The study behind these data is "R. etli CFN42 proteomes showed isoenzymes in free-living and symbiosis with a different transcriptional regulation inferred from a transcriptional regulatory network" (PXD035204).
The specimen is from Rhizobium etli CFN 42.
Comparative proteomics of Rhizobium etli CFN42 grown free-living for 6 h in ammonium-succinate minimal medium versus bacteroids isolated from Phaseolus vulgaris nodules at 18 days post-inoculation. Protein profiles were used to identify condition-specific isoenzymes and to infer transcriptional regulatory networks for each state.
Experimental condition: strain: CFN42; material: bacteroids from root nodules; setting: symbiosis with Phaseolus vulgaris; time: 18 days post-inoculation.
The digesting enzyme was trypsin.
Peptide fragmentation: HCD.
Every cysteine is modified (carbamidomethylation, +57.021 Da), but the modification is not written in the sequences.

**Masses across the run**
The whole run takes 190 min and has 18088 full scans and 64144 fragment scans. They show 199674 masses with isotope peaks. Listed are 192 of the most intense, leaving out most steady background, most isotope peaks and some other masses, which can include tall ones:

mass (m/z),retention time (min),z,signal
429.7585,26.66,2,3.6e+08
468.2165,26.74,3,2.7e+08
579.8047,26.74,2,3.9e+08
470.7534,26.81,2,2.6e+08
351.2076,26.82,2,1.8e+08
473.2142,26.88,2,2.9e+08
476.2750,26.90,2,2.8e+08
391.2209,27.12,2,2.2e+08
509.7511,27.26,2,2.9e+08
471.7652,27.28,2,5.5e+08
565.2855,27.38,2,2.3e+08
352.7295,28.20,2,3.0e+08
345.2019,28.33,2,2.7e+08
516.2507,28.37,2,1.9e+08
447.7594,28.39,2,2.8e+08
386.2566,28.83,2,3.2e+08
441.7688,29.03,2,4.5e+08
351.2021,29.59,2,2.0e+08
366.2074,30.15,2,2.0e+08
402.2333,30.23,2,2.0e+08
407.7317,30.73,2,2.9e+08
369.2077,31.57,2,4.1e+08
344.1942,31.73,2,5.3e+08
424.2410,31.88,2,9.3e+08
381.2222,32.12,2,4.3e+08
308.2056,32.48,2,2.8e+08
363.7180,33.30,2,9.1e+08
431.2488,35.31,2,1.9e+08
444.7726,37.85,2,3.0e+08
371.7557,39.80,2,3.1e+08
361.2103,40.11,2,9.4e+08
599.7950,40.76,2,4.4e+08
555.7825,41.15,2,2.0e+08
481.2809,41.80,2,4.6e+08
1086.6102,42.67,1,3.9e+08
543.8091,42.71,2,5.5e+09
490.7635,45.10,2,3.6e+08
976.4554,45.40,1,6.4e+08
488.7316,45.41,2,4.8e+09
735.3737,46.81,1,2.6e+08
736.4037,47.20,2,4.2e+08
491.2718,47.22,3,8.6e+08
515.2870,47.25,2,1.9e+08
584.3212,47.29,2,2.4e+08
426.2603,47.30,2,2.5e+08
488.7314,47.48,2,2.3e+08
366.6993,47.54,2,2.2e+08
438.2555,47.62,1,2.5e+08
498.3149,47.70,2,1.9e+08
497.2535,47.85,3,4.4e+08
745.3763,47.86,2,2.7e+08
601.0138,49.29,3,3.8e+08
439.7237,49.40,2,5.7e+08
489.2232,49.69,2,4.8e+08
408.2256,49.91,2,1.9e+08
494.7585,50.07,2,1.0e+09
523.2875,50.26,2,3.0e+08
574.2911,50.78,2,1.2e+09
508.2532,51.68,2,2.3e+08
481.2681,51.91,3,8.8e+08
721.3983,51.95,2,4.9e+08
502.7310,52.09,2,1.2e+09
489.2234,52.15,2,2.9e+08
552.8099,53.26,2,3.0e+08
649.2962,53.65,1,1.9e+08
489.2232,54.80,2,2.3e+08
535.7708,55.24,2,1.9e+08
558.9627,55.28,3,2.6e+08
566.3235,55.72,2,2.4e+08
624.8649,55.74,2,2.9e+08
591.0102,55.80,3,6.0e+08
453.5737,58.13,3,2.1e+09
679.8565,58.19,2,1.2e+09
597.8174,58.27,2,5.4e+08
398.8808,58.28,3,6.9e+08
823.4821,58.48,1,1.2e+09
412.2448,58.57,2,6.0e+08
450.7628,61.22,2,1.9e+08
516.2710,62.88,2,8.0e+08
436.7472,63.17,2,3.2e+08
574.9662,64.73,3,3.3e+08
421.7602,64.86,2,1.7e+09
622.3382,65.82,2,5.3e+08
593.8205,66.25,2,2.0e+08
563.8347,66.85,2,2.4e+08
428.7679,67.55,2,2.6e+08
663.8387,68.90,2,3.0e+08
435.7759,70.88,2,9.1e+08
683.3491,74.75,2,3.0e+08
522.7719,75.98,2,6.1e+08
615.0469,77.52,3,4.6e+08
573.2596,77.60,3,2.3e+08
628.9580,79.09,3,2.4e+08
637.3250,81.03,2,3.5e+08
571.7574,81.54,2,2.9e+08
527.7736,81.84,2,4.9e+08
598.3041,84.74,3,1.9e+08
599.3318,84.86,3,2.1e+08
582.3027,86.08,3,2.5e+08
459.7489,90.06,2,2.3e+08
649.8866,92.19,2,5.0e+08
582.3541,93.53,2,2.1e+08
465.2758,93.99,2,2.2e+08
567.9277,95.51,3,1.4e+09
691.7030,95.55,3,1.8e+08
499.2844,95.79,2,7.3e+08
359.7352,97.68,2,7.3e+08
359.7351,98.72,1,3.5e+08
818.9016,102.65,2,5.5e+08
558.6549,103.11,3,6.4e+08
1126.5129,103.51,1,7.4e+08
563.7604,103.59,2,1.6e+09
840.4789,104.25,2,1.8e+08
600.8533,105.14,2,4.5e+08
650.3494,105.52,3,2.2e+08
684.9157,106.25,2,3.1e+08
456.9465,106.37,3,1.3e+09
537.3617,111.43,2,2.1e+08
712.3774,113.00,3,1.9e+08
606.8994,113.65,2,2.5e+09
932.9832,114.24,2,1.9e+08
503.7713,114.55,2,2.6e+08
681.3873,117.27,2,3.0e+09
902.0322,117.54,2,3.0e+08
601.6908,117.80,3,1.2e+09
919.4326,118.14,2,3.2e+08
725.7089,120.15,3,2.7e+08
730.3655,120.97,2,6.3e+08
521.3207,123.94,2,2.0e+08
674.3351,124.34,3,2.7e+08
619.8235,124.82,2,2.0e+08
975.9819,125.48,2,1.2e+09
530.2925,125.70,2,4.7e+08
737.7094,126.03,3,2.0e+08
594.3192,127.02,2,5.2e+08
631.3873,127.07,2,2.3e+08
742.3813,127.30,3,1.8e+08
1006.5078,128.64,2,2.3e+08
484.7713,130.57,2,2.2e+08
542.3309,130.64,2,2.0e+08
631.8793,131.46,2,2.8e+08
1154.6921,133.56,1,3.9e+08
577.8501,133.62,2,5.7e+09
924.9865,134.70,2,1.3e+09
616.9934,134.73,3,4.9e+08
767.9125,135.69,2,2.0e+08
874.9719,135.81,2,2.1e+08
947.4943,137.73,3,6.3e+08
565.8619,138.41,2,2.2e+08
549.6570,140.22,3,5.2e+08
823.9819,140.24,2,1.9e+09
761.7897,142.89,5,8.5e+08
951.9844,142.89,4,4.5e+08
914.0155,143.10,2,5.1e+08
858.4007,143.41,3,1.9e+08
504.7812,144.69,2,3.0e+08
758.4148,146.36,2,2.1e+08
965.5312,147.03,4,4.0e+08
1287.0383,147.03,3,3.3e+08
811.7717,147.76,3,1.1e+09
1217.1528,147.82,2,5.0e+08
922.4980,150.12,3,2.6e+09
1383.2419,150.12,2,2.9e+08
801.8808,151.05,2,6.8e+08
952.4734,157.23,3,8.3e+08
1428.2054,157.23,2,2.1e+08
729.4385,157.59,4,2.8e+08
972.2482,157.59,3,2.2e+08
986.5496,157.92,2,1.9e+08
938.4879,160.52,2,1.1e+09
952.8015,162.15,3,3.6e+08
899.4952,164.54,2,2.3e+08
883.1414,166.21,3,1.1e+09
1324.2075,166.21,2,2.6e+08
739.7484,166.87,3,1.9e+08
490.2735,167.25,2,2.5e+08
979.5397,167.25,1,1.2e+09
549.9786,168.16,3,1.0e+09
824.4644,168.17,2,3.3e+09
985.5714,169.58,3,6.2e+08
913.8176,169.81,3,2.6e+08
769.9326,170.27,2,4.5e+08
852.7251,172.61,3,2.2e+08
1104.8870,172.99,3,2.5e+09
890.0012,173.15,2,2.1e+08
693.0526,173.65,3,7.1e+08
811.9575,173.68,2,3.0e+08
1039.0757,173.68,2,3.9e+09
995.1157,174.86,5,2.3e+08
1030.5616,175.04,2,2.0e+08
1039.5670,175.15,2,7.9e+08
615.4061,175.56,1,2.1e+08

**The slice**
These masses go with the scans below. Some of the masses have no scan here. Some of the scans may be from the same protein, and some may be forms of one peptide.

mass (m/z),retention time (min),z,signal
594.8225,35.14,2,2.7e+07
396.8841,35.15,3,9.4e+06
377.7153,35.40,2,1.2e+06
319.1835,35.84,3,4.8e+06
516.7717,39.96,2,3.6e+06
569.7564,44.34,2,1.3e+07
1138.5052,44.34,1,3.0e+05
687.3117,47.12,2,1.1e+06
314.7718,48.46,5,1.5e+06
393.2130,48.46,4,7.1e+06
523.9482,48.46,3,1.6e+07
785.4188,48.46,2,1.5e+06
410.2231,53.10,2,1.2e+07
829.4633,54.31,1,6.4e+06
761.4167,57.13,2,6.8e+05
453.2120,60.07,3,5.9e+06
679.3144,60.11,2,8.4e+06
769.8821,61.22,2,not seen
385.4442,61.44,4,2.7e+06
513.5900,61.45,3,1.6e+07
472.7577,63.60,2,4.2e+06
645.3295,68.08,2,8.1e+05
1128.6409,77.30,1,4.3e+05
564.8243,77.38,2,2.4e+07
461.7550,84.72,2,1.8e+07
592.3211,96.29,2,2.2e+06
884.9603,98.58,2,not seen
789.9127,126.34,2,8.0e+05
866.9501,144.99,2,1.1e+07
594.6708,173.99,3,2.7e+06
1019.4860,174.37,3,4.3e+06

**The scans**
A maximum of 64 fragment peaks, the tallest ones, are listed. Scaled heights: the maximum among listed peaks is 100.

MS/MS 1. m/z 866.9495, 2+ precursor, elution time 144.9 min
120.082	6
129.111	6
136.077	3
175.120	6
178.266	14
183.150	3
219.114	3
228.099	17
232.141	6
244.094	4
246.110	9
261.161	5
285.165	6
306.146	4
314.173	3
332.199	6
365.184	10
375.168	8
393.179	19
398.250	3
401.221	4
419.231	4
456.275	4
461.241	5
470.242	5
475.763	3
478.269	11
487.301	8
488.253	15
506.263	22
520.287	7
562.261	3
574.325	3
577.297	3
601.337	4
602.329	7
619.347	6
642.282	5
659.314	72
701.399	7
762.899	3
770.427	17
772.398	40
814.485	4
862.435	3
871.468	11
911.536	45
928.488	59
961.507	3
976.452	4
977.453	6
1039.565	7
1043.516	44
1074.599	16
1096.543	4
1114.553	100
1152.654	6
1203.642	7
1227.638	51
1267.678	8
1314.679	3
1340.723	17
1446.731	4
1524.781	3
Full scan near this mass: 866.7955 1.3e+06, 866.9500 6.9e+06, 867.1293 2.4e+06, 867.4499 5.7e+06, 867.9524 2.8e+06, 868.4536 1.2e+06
Rank 1: SSAFLIADGVLPSNEGR [0.99]
Fragment ions:
mz,ion
120.082,immonium F
175.120,y1
219.114,internal AF
228.099,b3-H2O
232.141,y2
244.094,internal NE
246.110,b3
261.161,internal FL
306.146,internal SAF
332.199,internal AFL
365.184,a4
375.168,b4-H2O
393.179,b4
419.231,internal SAFL
478.269,a5
488.253,b5-H2O
506.263,b5
562.261,y5
601.337,b6-H2O
619.347,b6
642.282,y6-NH3
659.314,y6
772.398,y7
862.435,b9
871.468,y8
928.488,y9
961.507,b10
1043.516,y10
1096.543,y11-H2O
1114.553,y11
1227.638,y12
1340.723,y13

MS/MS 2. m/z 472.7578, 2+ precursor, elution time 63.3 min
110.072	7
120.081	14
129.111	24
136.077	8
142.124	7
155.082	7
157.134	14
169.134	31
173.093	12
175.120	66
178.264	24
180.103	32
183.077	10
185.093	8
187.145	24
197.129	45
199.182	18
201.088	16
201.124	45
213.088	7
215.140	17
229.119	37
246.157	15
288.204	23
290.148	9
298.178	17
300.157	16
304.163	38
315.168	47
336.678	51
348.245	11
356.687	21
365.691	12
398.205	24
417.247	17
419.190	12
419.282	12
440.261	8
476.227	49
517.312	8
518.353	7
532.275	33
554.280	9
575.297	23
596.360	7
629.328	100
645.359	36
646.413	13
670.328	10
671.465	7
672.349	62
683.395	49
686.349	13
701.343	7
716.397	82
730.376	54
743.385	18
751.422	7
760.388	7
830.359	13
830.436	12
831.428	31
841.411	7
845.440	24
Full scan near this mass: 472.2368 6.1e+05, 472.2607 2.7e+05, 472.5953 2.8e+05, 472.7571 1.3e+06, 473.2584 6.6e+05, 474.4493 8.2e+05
Rank 1: VEALIDER [0.99]
Fragment ions:
mz,ion
175.120,y1
201.124,a2
229.119,b2
300.157,b3
304.163,y2
419.190,y3
532.275,y4
645.359,y5
716.397,y6
845.440,y7
Looks chimeric with: LTTPDELR (2+, m/z 472.76): b2 215.140, y2 288.204, y3 417.247, y5 629.328, y6 730.376, y7 831.428

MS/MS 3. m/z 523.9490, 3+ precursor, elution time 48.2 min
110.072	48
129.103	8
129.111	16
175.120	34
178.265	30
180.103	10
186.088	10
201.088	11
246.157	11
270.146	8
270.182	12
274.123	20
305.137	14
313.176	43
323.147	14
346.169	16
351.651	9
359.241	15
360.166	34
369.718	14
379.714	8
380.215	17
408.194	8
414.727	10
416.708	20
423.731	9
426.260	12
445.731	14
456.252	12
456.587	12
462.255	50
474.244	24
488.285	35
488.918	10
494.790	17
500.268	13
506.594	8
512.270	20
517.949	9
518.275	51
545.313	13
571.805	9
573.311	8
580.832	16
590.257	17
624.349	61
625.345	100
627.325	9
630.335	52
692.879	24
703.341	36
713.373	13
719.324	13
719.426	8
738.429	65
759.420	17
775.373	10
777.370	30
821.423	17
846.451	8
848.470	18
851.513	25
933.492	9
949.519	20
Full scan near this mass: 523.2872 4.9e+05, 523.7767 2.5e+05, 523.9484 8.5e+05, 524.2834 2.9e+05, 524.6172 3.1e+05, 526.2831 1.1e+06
Rank 1: ANHSATHLLHEALR [0.99]
Fragment ions:
mz,ion
110.072,immonium H
175.120,y1
186.088,b2
201.088,internal EA
305.137,b3-H2O
313.176,y5²⁺
323.147,b3
351.651,b7-NH3²⁺
359.241,y3
360.166,b7²⁺
369.718,y6²⁺
408.194,b8-NH3²⁺
416.708,b8²⁺
426.260,y7²⁺
462.255,y12³⁺
488.285,y4
494.790,y8²⁺
500.268,y13³⁺
517.949,p-H2O³⁺
518.275,p-NH3³⁺
545.313,y9²⁺
580.832,y10²⁺
624.349,y11²⁺
625.345,y5
692.879,y12²⁺
719.324,b7
738.429,y6
851.513,y7
Looks chimeric with: GVIM[+15.9949]GVANNR (2+, m/z 523.78): b3 270.182, b5 474.244, b6 573.311, y6 630.335, y7 777.370

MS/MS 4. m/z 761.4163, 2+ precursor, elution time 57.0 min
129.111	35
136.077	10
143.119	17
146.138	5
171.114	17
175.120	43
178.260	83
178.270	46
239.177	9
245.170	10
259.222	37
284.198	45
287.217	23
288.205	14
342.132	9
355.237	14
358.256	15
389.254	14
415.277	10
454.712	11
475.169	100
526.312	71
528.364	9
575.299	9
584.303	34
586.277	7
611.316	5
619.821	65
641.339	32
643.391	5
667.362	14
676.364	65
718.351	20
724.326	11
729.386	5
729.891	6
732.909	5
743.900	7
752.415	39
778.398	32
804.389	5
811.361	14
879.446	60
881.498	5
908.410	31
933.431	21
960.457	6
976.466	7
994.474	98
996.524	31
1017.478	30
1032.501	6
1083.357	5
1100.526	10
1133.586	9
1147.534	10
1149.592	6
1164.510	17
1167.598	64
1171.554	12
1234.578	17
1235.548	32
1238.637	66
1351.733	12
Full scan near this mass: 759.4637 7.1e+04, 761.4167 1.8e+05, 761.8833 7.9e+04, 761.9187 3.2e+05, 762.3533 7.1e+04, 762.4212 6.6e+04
Rank 1: unassigned

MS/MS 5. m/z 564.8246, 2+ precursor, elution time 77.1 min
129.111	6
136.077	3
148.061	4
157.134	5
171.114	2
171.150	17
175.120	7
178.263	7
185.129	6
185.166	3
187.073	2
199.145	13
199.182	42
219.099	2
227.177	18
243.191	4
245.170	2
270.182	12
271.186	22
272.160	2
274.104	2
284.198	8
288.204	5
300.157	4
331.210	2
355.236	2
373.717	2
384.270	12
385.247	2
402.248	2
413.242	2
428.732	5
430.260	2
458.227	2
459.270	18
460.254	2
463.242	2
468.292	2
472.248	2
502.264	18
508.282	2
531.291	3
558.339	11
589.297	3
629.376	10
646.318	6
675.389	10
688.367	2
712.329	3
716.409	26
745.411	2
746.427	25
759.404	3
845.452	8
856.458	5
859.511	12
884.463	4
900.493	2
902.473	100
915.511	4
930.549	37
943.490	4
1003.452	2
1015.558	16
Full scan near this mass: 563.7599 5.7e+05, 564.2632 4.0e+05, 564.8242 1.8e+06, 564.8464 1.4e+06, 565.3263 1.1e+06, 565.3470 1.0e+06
Rank 1: ILGESAVGAGVR [0.99]
Fragment ions:
mz,ion
171.114,internal LG
175.120,y1
187.073,internal GE
199.182,a2
227.177,b2
274.104,internal GES
284.198,b3
300.157,internal LGE
331.210,y3
385.247,a4
402.248,y4
413.242,b4
459.270,y5
508.282,y11²⁺
558.339,y6
629.376,y7
716.409,y8
845.452,y9
884.463,y10-H2O
902.473,y10
1015.558,y11
Looks chimeric with: LASPLDATSPR (2+, m/z 564.31): b2 185.129, b3 272.160, y4 460.254, y5 531.291, y6 646.318, y7 759.404, y8 856.458, y9 943.490

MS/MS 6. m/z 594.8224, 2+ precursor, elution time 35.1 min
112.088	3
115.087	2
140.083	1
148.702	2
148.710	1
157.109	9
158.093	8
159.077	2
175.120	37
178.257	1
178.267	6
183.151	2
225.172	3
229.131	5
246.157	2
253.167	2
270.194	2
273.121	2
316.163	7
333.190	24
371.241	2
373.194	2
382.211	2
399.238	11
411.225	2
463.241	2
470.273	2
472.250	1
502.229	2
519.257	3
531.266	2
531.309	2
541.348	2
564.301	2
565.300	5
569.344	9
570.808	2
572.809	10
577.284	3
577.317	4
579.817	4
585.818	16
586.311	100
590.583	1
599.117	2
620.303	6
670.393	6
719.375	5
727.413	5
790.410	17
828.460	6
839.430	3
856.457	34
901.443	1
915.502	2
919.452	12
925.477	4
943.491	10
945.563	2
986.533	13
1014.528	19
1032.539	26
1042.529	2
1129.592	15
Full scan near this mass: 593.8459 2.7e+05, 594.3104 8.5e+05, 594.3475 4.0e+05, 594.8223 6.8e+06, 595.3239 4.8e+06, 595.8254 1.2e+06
Rank 1: RLEAVTGESAR [0.99]
Fragment ions:
mz,ion
112.088,immonium R-NH3
157.109,y1-H2O
158.093,y1-NH3
159.077,internal TG
175.120,y1
229.131,y2-NH3
246.157,y2
253.167,b2-NH3
270.194,b2
316.163,y3-NH3
333.190,y3
371.241,a3
382.211,b3-NH3
399.238,b3
463.241,b9-H2O²⁺
470.273,b4
472.250,b9²⁺
502.229,y5-NH3
519.257,y5
541.348,a5
569.344,b5
585.818,p-H2O²⁺
586.311,p-NH3²⁺
620.303,y6
670.393,b6
719.375,y7
727.413,b7
790.410,y8
828.460,a8
839.430,b8-NH3
856.457,b8
901.443,y9-H2O
919.452,y9
925.477,b9-H2O
943.491,b9
986.533,a10
1014.528,b10
1032.539,y10

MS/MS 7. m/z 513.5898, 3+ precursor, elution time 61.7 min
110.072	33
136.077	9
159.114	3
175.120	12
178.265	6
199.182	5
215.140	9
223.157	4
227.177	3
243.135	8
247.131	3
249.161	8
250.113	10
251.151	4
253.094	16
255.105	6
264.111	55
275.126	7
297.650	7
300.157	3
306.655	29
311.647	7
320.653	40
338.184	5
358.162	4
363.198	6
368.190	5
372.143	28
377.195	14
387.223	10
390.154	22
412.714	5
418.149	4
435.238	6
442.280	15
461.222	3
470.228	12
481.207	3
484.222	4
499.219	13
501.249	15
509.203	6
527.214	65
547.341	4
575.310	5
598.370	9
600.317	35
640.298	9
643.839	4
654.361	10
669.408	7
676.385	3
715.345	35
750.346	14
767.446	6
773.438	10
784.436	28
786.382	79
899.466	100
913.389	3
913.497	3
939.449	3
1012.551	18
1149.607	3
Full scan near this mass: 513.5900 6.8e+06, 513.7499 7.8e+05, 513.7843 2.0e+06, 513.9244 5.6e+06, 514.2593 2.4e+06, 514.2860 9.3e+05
Rank 1: HDHHILADVYYR [0.99]
Fragment ions:
mz,ion
110.072,immonium H
136.077,immonium Y
175.120,y1
199.182,internal IL-CO
223.157,internal HI-CO
227.177,internal IL
247.131,internal HH-CO
251.151,internal HI
253.094,b2
255.105,b4-H2O²⁺
264.111,b4²⁺
275.126,internal HH
300.157,internal LAD
311.647,b5-H2O²⁺
320.653,b5²⁺
338.184,y2
368.190,b6-H2O²⁺
372.143,b3-H2O
377.195,b6²⁺
390.154,b3
412.714,b7²⁺
461.222,b8-H2O²⁺
470.228,b8²⁺
484.222,y3-NH3
499.219,a4
501.249,y3
509.203,b4-H2O
527.214,b4
575.310,y9²⁺
600.317,y4
640.298,b5
643.839,y10²⁺
715.345,y5
786.382,y6
899.466,y7
939.449,b8
1012.551,y8
1149.607,y9

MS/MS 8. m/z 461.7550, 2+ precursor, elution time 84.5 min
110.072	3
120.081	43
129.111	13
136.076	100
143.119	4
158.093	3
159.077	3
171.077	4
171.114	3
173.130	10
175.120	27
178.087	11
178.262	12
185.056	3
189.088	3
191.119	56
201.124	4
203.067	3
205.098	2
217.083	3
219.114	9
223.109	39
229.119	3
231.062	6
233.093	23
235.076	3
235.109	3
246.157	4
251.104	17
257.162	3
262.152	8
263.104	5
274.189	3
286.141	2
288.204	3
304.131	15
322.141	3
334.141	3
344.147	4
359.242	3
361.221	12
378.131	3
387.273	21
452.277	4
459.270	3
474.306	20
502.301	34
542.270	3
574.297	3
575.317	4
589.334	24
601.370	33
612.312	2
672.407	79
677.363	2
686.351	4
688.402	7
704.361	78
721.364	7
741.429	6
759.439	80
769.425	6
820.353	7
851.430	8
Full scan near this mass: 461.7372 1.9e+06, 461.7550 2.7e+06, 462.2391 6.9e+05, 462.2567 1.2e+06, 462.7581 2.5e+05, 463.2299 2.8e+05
Rank 1: YSAVDLVR [0.99]
Fragment ions:
mz,ion
136.076,immonium Y
143.119,internal AV-CO
158.093,y1-NH3
159.077,internal SA
171.114,internal AV
175.120,y1
201.124,internal DL-CO
223.109,a2
229.119,internal DL
233.093,b2-H2O
251.104,b2
257.162,y2-NH3
274.189,y2
286.141,internal AVD
304.131,b3-H2O
322.141,b3
387.273,y3
502.301,y4
601.370,y5
672.407,y6
741.429,y7-H2O
759.439,y7

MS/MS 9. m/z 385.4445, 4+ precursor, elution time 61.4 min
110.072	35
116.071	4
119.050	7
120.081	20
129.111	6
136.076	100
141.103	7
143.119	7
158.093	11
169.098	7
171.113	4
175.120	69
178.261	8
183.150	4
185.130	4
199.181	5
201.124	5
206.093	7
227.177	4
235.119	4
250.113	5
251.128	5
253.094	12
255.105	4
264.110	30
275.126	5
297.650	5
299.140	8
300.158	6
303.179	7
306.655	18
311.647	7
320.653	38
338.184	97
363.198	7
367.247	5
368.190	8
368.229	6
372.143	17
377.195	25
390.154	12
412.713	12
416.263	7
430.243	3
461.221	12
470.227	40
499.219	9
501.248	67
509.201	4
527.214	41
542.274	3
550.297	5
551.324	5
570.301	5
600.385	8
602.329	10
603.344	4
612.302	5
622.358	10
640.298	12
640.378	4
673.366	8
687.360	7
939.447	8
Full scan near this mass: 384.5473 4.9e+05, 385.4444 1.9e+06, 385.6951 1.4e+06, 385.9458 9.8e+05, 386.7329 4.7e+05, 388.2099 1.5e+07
The same neutral mass as scan 7, in a different charge state and at about the same time. The peaks in common include scan 7's b5²⁺, b6²⁺, b7²⁺, b8, b8²⁺, y1, y2 and y3.
Rank 1: HDHHILADVYYR [0.99]
Fragment ions:
mz,ion
110.072,immonium H
136.076,immonium Y
158.093,y1-NH3
175.120,y1
185.130,internal LA
199.181,internal IL-CO
227.177,internal IL
251.128,y3²⁺
253.094,b2
255.105,b4-H2O²⁺
264.110,b4²⁺
275.126,internal HH
300.158,internal LAD
311.647,b5-H2O²⁺
320.653,b5²⁺
338.184,y2
368.190,b6-H2O²⁺
372.143,b3-H2O
377.195,b6²⁺
390.154,b3
412.713,b7²⁺
461.221,b8-H2O²⁺
470.227,b8²⁺
499.219,a4
501.248,y3
509.201,b4-H2O
527.214,b4
612.302,a5
640.298,b5
939.447,b8

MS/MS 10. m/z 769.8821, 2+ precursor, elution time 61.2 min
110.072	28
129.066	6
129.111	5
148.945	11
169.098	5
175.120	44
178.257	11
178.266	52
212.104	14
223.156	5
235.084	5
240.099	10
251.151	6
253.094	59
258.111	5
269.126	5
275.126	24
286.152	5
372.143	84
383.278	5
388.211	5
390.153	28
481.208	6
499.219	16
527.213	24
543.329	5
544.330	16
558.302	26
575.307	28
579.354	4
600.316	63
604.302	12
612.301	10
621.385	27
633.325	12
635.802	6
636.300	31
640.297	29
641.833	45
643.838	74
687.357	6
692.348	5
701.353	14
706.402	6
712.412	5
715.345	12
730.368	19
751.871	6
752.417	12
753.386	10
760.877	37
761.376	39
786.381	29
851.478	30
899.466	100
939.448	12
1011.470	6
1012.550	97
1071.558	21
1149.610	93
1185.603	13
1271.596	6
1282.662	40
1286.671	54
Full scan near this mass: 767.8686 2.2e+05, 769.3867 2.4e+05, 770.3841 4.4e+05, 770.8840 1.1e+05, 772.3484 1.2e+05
Same neutral mass as scan 9, at another charge and at about the same time. The peaks in common include that scan's b2, b3, b4, b5, b8 and y1.
Rank 1: HDHHILADVYYR [0.99]
Fragment ions:
mz,ion
110.072,immonium H
175.120,y1
223.156,internal HI-CO
235.084,b2-H2O
251.151,internal HI
253.094,b2
275.126,internal HH
372.143,b3-H2O
388.211,internal HHI
390.153,b3
499.219,a4
527.213,b4
575.307,y9²⁺
600.316,y4
612.301,a5
640.297,b5
643.838,y10²⁺
692.348,y11-H2O²⁺
701.353,y11²⁺
715.345,y5
753.386,b6
760.877,p-H2O²⁺
761.376,p-H2O²⁺ isotope
786.381,y6
899.466,y7
939.448,b8
1012.550,y8
1149.610,y9
1286.671,y10
Looks chimeric with: EQPNGYTEPVLHR (2+, m/z 770.38): b2 258.111, y5 621.385, y7 851.478, y9 1071.558, y10 1185.603, y11 1282.662

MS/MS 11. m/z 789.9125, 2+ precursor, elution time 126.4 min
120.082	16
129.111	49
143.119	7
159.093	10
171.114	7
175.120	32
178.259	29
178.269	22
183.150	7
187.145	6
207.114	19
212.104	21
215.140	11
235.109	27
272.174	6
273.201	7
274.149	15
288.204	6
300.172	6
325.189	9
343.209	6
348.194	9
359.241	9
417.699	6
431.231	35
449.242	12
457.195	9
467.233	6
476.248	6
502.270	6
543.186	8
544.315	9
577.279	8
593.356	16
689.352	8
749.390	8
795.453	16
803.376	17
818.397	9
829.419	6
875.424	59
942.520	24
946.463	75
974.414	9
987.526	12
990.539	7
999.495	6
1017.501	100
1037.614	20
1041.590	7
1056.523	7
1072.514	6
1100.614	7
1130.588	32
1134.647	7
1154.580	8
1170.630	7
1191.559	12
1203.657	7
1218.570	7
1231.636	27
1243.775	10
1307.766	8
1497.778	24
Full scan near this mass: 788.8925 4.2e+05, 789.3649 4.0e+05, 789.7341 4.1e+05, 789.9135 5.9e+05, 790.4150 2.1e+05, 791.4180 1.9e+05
Rank 1: SFLTIAAGENSEAIR [0.99]
Fragment ions:
mz,ion
120.082,immonium F
175.120,y1
187.145,internal LT-CO
207.114,a2
215.140,internal LT
235.109,b2
288.204,y2
348.194,b3
359.241,y3
431.231,b4-H2O
449.242,b4
544.315,b5-H2O
818.397,y7
875.424,y8
946.463,y9
999.495,y10-H2O
1017.501,y10
1130.588,y11
1231.636,y12

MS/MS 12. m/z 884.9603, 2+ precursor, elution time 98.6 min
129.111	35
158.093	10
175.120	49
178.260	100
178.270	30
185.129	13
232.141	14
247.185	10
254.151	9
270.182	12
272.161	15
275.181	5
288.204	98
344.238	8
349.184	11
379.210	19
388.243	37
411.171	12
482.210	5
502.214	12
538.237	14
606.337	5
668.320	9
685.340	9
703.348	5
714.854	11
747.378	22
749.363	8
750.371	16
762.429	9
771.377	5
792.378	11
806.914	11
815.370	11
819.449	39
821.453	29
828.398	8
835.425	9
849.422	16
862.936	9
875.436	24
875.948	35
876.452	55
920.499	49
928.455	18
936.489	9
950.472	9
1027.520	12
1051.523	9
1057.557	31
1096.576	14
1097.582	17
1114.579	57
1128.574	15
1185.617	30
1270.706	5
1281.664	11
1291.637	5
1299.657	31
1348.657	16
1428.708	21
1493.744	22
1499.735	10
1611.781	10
Rank 1: VGIAENAGHTGGVNIFGR [0.99]
Fragment ions:
mz,ion
158.093,y1-NH3
175.120,y1
185.129,internal IA
232.141,y2
270.182,b3
379.210,y3
606.337,y5
714.854,y14²⁺
750.371,y15²⁺
762.429,y7
806.914,y16²⁺
819.449,y8
835.425,y17²⁺
849.422,b9
875.948,p-H2O²⁺
876.452,p-NH3²⁺
920.499,y9
950.472,b10
1057.557,y10
1096.576,y11-H2O
1097.582,y11-H2O isotope
1114.579,y11
1185.617,y12
1299.657,y13
1428.708,y14
1499.735,y15

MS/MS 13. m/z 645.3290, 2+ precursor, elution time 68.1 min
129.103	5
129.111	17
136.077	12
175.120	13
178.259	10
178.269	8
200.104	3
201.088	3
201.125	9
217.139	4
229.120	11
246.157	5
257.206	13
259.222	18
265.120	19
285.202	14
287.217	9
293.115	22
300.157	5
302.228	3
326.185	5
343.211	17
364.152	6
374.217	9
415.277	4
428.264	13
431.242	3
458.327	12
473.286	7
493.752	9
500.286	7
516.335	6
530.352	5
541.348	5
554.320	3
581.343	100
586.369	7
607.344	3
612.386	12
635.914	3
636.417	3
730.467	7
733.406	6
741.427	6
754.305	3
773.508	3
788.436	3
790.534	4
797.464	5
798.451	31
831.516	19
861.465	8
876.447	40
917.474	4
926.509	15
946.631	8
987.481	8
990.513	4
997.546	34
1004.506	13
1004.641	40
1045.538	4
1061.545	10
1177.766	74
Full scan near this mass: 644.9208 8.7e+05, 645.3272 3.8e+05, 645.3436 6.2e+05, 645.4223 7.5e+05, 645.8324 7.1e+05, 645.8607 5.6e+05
Rank 1: YEAQGEALGPVR [0.99]
Fragment ions:
mz,ion
136.077,immonium Y
175.120,y1
265.120,a2
293.115,b2
364.152,b3
428.264,y4
541.348,y5
612.386,y6
741.427,y7
798.451,y8
926.509,y9
997.546,y10

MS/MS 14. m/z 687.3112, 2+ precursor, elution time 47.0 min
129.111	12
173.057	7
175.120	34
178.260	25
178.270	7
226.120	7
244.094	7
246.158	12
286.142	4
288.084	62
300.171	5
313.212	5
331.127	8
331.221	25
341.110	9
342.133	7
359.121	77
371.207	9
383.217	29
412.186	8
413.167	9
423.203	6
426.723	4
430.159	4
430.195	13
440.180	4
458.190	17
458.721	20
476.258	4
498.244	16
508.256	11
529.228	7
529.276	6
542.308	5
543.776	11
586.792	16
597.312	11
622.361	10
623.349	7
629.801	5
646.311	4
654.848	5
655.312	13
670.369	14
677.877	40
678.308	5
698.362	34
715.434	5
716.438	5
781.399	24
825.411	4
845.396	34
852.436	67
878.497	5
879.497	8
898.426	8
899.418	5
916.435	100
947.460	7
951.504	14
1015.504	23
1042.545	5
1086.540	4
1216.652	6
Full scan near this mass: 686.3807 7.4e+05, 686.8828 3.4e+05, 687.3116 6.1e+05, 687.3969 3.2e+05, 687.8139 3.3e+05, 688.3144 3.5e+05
Rank 1: DGDAVAM[+15.9949]TVDHAR [0.99]
Fragment ions:
mz,ion
173.057,b2
175.120,y1
244.094,internal GDA
246.158,y2
286.142,internal DAV
288.084,b3
331.127,a4
341.110,b4-H2O
359.121,b4
383.217,y3
423.203,y7²⁺
426.723,y8-CH4SO²⁺
430.195,a5
440.180,b5-H2O
458.190,b5
458.721,y8²⁺
476.258,y9-CH4SO²⁺
498.244,y4
508.256,y9²⁺
529.228,b6
543.776,y10²⁺
597.312,y5
629.801,y12²⁺
655.312,p-CH4SO²⁺
678.308,p-H2O²⁺
698.362,y6
781.399,y7-CH4SO
845.396,y7
852.436,y8-CH4SO
898.426,y8-H2O
916.435,y8
951.504,y9-CH4SO
1015.504,y9
1086.540,y10

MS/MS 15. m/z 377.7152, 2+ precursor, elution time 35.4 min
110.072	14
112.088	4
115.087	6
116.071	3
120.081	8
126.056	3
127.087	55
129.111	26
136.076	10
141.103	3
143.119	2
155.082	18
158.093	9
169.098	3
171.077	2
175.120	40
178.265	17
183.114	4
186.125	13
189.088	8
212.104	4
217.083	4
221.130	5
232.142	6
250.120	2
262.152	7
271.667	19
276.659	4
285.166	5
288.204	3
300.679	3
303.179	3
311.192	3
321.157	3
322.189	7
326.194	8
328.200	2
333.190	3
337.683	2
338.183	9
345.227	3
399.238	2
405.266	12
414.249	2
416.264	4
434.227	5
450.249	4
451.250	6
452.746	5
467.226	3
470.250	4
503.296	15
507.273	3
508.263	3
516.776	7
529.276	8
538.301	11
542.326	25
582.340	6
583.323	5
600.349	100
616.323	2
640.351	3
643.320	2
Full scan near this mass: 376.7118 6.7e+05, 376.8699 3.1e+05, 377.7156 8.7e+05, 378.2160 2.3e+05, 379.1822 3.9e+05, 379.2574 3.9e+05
Rank 1: GPPSAGLR [0.99]
Fragment ions:
mz,ion
112.088,immonium R-NH3
127.087,a2
155.082,b2
158.093,y1-NH3
175.120,y1
288.204,y2
300.679,y6²⁺
321.157,b4-H2O
328.200,y3-NH3
345.227,y3
399.238,y4-NH3
416.264,y4
467.226,b6
503.296,y5
582.340,y6-H2O
583.323,y6-NH3
600.349,y6

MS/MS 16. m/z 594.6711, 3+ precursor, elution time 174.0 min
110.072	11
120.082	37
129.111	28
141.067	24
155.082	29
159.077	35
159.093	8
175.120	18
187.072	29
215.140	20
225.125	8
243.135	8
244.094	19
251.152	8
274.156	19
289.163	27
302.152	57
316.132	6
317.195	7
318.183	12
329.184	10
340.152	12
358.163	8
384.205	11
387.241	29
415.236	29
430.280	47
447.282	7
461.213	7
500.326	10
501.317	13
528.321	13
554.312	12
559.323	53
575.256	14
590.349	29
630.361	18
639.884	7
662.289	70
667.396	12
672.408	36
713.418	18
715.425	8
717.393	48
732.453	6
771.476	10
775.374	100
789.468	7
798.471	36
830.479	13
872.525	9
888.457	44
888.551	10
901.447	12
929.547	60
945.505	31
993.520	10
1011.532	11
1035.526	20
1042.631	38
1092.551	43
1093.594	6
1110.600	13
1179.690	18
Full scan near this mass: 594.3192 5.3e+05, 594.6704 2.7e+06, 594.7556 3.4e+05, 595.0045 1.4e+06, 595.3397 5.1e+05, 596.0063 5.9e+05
Rank 1: GEGLFVHLGTVIEGVVR [0.99]
Fragment ions:
mz,ion
110.072,immonium H
120.082,immonium F
159.077,a2
175.120,y1
187.072,b2
244.094,b3
318.183,internal GLF
384.205,internal FVH
430.280,y4
559.323,y5
590.349,y11²⁺
639.884,y12²⁺
672.408,y6
713.418,y13²⁺
771.476,y7
789.468,y15-H2O²⁺
798.471,y15²⁺
872.525,y8
929.547,y9
993.520,b10-H2O
1011.532,b10
1042.631,y10
1110.600,b11
1179.690,y11

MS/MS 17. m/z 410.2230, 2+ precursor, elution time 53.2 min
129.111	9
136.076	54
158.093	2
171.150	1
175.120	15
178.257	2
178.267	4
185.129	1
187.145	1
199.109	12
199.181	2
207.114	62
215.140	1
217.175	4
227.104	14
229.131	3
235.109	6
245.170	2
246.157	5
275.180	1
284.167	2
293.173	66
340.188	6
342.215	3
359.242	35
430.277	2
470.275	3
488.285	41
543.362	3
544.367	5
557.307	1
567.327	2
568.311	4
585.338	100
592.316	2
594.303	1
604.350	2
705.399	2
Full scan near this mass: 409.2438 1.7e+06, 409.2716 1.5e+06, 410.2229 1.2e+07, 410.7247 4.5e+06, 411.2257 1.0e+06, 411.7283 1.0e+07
Rank 1: AYPELAR [0.99]
Fragment ions:
mz,ion
136.076,immonium Y
158.093,y1-NH3
175.120,y1
185.129,internal LA
199.109,internal PE-CO
207.114,a2
227.104,internal PE
229.131,y2-NH3
235.109,b2
246.157,y2
284.167,y5-H2O²⁺
293.173,y5²⁺
340.188,internal PEL
342.215,y3-NH3
359.242,y3
470.275,y4-H2O
488.285,y4
567.327,y5-H2O
568.311,y5-NH3
585.338,y5

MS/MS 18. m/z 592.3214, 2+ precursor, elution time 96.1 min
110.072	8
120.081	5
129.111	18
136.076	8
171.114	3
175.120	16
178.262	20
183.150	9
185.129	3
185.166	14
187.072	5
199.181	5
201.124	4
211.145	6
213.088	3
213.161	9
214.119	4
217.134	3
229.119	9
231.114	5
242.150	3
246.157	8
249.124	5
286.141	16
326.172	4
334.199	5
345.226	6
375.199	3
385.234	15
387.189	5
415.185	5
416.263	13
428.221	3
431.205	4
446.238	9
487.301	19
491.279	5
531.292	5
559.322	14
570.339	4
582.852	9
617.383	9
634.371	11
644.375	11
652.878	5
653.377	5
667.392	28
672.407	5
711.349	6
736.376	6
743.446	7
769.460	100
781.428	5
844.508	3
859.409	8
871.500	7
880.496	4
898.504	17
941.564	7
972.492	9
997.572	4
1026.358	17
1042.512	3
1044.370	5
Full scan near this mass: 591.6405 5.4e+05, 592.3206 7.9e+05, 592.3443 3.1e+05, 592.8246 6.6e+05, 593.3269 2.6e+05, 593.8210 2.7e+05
Rank 1: ADVEPILAEAR [0.99]
Fragment ions:
mz,ion
175.120,y1
187.072,b2
246.157,y2
286.141,b3
326.172,internal VEP
375.199,y3
385.234,y7²⁺
387.189,a4
415.185,b4
446.238,y4
559.322,y5
672.407,y6
769.460,y7
880.496,y8-H2O
898.504,y8
997.572,y9

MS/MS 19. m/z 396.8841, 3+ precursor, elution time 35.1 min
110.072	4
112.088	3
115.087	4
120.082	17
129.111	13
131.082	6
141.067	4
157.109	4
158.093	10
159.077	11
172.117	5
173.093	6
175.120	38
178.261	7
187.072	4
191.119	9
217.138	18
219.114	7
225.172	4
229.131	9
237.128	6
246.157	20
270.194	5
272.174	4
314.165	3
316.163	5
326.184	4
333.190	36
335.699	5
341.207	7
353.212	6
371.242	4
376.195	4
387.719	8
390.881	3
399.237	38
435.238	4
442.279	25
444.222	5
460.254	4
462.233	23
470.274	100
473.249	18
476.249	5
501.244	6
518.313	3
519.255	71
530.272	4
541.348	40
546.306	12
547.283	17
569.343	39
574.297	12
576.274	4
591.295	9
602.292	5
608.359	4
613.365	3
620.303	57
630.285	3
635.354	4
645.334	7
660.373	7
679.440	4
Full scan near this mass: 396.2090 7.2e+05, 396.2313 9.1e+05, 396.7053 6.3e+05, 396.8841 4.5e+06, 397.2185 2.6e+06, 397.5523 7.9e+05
Same neutral mass as scan 6, in a different charge state and at about the same time. Recurring here: scan 6's b3, b4, b5, y1, y2, y3, y5 and y6.
Rank 1: RLEAVTGESAR [0.99]
Fragment ions:
mz,ion
112.088,immonium R-NH3
131.082,internal TG-CO
141.067,internal TG-H2O
157.109,y1-H2O
158.093,y1-NH3
159.077,internal TG
175.120,y1
187.072,internal GE
191.119,b3-H2O²⁺
229.131,y2-NH3
246.157,y2
270.194,b2
316.163,y3-NH3
333.190,y3
335.699,b6²⁺
371.242,a3
390.881,p-H2O³⁺
399.237,b3
442.279,a4
444.222,y4-H2O
462.233,y4
470.274,b4
501.244,y5-H2O
519.255,y5
541.348,a5
569.343,b5
602.292,y6-H2O
620.303,y6

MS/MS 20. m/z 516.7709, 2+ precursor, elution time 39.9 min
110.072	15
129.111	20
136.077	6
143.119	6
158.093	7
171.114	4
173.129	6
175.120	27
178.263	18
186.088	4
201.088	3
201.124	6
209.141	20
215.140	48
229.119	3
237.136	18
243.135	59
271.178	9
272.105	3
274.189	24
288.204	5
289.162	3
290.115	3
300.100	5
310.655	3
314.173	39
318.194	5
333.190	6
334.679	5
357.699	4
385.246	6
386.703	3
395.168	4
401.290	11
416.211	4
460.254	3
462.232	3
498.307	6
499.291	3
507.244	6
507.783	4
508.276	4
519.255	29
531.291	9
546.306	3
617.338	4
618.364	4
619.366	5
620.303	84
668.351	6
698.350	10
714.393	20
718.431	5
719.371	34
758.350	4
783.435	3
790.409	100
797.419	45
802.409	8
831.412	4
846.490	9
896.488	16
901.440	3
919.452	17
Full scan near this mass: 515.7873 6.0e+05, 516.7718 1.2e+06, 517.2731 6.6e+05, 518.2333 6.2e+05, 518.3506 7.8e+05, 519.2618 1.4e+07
Compared with scan 6, the neutral mass is about 156.10 Da lighter. The peaks in common include that scan's y1, y3, y5, y6, y7, y8 and y9. Shifted by that mass: scan 6's b3 to 243.135 (b2 here), b4 to 314.173 (b3 here).
Rank 1: LEAVTGESAR [0.99]
Fragment ions:
mz,ion
143.119,internal AV-CO
158.093,y1-NH3
171.114,internal AV
173.129,internal VT-CO
175.120,y1
201.088,internal EA
201.124,internal VT
215.140,a2
243.135,b2
310.655,y6²⁺
314.173,b3
333.190,y3
386.703,y8-H2O²⁺
462.232,y4
519.255,y5
620.303,y6
719.371,y7
790.409,y8
901.440,y9-H2O
919.452,y9

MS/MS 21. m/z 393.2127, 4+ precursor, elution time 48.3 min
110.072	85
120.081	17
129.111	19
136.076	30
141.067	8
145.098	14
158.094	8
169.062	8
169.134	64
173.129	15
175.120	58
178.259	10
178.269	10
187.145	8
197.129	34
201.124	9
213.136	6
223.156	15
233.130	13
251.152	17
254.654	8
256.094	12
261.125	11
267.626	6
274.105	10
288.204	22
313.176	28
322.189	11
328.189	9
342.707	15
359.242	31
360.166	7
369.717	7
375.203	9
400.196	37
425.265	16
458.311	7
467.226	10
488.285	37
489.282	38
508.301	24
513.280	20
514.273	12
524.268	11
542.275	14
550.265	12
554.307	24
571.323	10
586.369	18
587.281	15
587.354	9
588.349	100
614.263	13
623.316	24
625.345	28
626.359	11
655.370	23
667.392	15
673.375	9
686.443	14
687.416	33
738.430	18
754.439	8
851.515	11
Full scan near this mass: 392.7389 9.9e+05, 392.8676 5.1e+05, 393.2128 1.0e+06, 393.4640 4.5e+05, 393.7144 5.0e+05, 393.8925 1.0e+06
Same neutral mass as scan 3, in a different charge state and at about the same time. Shared peaks include scan 3's y1, y3, y4, y5, y5²⁺, y6, y6²⁺ and y7.
Rank 1: ANHSATHLLHEALR [0.99]
Fragment ions:
mz,ion
110.072,immonium H
158.094,a2
169.062,b2-NH3
175.120,y1
288.204,y2
313.176,y5²⁺
359.242,y3
360.166,b7²⁺
369.717,y6²⁺
488.285,y4
625.345,y5
738.430,y6
851.515,y7
Looks chimeric with: RNEILEHIR (3+, m/z 393.89): b3 400.196, y3 425.265, b4 513.280, y4 554.307, y5 667.392

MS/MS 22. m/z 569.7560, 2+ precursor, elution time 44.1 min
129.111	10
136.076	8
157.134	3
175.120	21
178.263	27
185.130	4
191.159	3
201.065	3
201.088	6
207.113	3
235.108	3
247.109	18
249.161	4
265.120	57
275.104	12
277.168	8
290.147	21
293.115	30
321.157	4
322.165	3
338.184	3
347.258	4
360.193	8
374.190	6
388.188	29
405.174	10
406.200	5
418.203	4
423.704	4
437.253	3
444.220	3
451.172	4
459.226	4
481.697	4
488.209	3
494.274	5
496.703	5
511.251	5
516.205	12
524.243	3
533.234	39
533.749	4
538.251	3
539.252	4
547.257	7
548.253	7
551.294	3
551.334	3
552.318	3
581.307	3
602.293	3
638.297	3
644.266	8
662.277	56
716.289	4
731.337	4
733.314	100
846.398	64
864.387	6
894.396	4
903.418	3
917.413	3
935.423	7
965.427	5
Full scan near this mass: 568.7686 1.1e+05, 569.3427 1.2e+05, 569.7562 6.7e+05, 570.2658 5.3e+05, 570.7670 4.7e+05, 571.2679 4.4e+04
Rank 1: EYLAEQDDR [0.99]
Fragment ions:
mz,ion
136.076,immonium Y
157.134,internal LA-CO
175.120,y1
185.130,internal LA
201.088,internal AE
265.120,a2
275.104,b2-H2O
290.147,y2
293.115,b2
388.188,b3-H2O
405.174,y3
406.200,b3
423.704,y7²⁺
459.226,b4-H2O
516.205,y4-NH3
533.234,y4
644.266,y5-H2O
662.277,y5
716.289,y6-NH3
733.314,y6
846.398,y7

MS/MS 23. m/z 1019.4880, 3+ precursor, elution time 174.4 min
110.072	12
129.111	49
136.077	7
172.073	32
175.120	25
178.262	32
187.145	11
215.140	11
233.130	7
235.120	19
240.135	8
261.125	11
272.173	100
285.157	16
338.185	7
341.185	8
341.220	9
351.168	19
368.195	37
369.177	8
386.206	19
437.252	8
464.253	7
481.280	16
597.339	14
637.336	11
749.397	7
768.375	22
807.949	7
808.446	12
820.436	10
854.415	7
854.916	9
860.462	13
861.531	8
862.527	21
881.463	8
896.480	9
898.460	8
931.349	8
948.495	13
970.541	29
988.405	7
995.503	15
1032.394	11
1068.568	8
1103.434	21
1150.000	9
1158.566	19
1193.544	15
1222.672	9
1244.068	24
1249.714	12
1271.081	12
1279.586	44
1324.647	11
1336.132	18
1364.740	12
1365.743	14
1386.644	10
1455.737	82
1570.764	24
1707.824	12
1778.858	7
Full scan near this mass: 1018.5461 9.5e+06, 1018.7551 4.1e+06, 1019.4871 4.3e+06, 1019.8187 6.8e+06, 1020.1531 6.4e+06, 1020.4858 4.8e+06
Rank 1: GNLTIATSEDFEAHDPSLYNIMAEVYR [0.99]
Fragment ions:
mz,ion
110.072,immonium H
136.077,immonium Y
172.073,b2
175.120,y1
187.145,internal LT-CO
215.140,internal LT
285.157,b3
338.185,y2
368.195,b4-H2O
369.177,b4-NH3
386.206,b4
437.252,y3
481.280,b5-H2O
637.336,y5
768.375,y6
854.415,y14²⁺
854.916,y14²⁺ isotope
881.463,y7
995.503,y8
1158.566,y9
1193.544,y20²⁺
1244.068,y21²⁺
1271.081,y22-NH3²⁺
1279.586,y22²⁺
1336.132,y23²⁺
1386.644,y24²⁺
1455.737,y12
1570.764,y13
1707.824,y14
1778.858,y15

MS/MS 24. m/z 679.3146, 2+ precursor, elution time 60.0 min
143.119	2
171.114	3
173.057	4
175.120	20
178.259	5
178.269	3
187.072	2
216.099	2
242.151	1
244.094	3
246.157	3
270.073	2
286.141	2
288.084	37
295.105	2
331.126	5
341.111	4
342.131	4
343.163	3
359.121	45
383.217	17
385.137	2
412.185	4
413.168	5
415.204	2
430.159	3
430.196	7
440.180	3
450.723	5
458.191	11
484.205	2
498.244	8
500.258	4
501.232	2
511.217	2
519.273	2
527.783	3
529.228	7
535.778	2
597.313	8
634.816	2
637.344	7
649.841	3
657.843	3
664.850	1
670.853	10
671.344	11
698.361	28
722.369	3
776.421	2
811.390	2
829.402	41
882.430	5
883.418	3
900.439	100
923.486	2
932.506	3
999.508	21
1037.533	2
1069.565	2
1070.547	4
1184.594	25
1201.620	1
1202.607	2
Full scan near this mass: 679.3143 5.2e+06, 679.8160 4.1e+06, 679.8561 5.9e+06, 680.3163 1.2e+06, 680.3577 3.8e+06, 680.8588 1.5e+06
Relative to scan 14, this peptide measures about 15.99 Da lighter. The peaks in common include that scan's b5, b6, y1, y2, y3, y4, y5 and y6. Moved by the same mass, divided by the ion's charge: scan 14's y7 to 829.402, y7²⁺ to 415.204, y8 to 900.439, y8²⁺ to 450.723, y9 to 999.508.
Rank 1: DGDAVAMTVDHAR [0.99]
Fragment ions:
mz,ion
143.119,internal AV-CO
171.114,internal AV
173.057,b2
175.120,y1
187.072,internal DA
242.151,internal AVA
244.094,internal GDA
246.157,y2
270.073,b3-H2O
286.141,internal DAV
288.084,b3
331.126,a4
341.111,b4-H2O
343.163,internal GDAV
359.121,b4
383.217,y3
415.204,y7²⁺
430.196,a5
440.180,b5-H2O
450.723,y8²⁺
458.191,b5
498.244,y4
500.258,y9²⁺
501.232,a6
511.217,b6-H2O
529.228,b6
535.778,y10²⁺
597.313,y5
698.361,y6
811.390,y7-H2O
829.402,y7
882.430,y8-H2O
883.418,y8-NH3
900.439,y8
999.508,y9
1070.547,y10

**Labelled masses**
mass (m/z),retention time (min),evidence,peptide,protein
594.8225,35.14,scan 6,RLEAVTGESAR,alaS
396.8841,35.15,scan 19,RLEAVTGESAR,alaS
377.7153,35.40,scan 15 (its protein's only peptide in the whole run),GPPSAGLR,cheBf (rests on one peptide)
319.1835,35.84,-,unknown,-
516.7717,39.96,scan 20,LEAVTGESAR,alaS
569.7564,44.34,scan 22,EYLAEQDDR,alaS
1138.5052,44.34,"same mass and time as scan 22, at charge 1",EYLAEQDDR,alaS
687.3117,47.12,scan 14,DGDAVAM[+15.9949]TVDHAR,alaS
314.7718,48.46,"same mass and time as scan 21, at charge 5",ANHSATHLLHEALR,alaS
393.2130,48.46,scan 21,ANHSATHLLHEALR,alaS
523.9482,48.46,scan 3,ANHSATHLLHEALR,alaS
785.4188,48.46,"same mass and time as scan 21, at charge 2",ANHSATHLLHEALR,alaS
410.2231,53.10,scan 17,AYPELAR,alaS
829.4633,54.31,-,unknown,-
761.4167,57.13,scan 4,unknown,-
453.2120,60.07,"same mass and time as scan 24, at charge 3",DGDAVAMTVDHAR,alaS
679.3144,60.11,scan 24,DGDAVAMTVDHAR,alaS
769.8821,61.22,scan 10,HDHHILADVYYR,Glycoside hydrolase (Q8KLI5)
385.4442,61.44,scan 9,HDHHILADVYYR,Glycoside hydrolase (Q8KLI5)
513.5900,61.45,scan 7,HDHHILADVYYR,Glycoside hydrolase (Q8KLI5)
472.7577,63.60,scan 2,VEALIDER,alaS
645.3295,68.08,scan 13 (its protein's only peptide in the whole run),YEAQGEALGPVR,wzm (rests on one peptide)
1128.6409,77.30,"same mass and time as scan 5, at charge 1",ILGESAVGAGVR,alaS
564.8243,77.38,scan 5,ILGESAVGAGVR,alaS
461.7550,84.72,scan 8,YSAVDLVR,alaS
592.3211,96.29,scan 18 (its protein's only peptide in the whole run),ADVEPILAEAR,Sugar isomerase protein (Q2K0T3) (rests on one peptide)
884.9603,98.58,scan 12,VGIAENAGHTGGVNIFGR,"Probable transcriptional regulator protein, ArsR family (Q2K0I5)"
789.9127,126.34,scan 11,SFLTIAAGENSEAIR,"Probable transcriptional regulator protein, ArsR family (Q2K0I5)"
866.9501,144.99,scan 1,SSAFLIADGVLPSNEGR,alaS
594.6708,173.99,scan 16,GEGLFVHLGTVIEGVVR,alaS
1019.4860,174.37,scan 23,GNLTIATSEDFEAHDPSLYNIMAEVYR,Glycoside hydrolase (Q8KLI5)

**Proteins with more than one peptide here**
- Scans 1, 2, 3, 5, 6, 8, 14, 16, 17, 19, 20, 21, 22 and 24: 11 peptides of Alanine--tRNA ligase (alaS, Q2K7T4). These scans cover residues 280-296, 335-341, 525-554, 560-573, 690-721, 740-747 and 836-843 of its 884 residues.
- Scans 7, 9, 10 and 23: 2 peptides of Glycoside hydrolase (RHE_PD00312, Q8KLI5). These scans cover residues 260-298 of its 304 residues.
- Scans 11 and 12: 2 peptides of Probable transcriptional regulator protein, ArsR family (RHE_PE00196, Q2K0I5). These scans cover residues 4-18 and 275-292 of its 307 residues.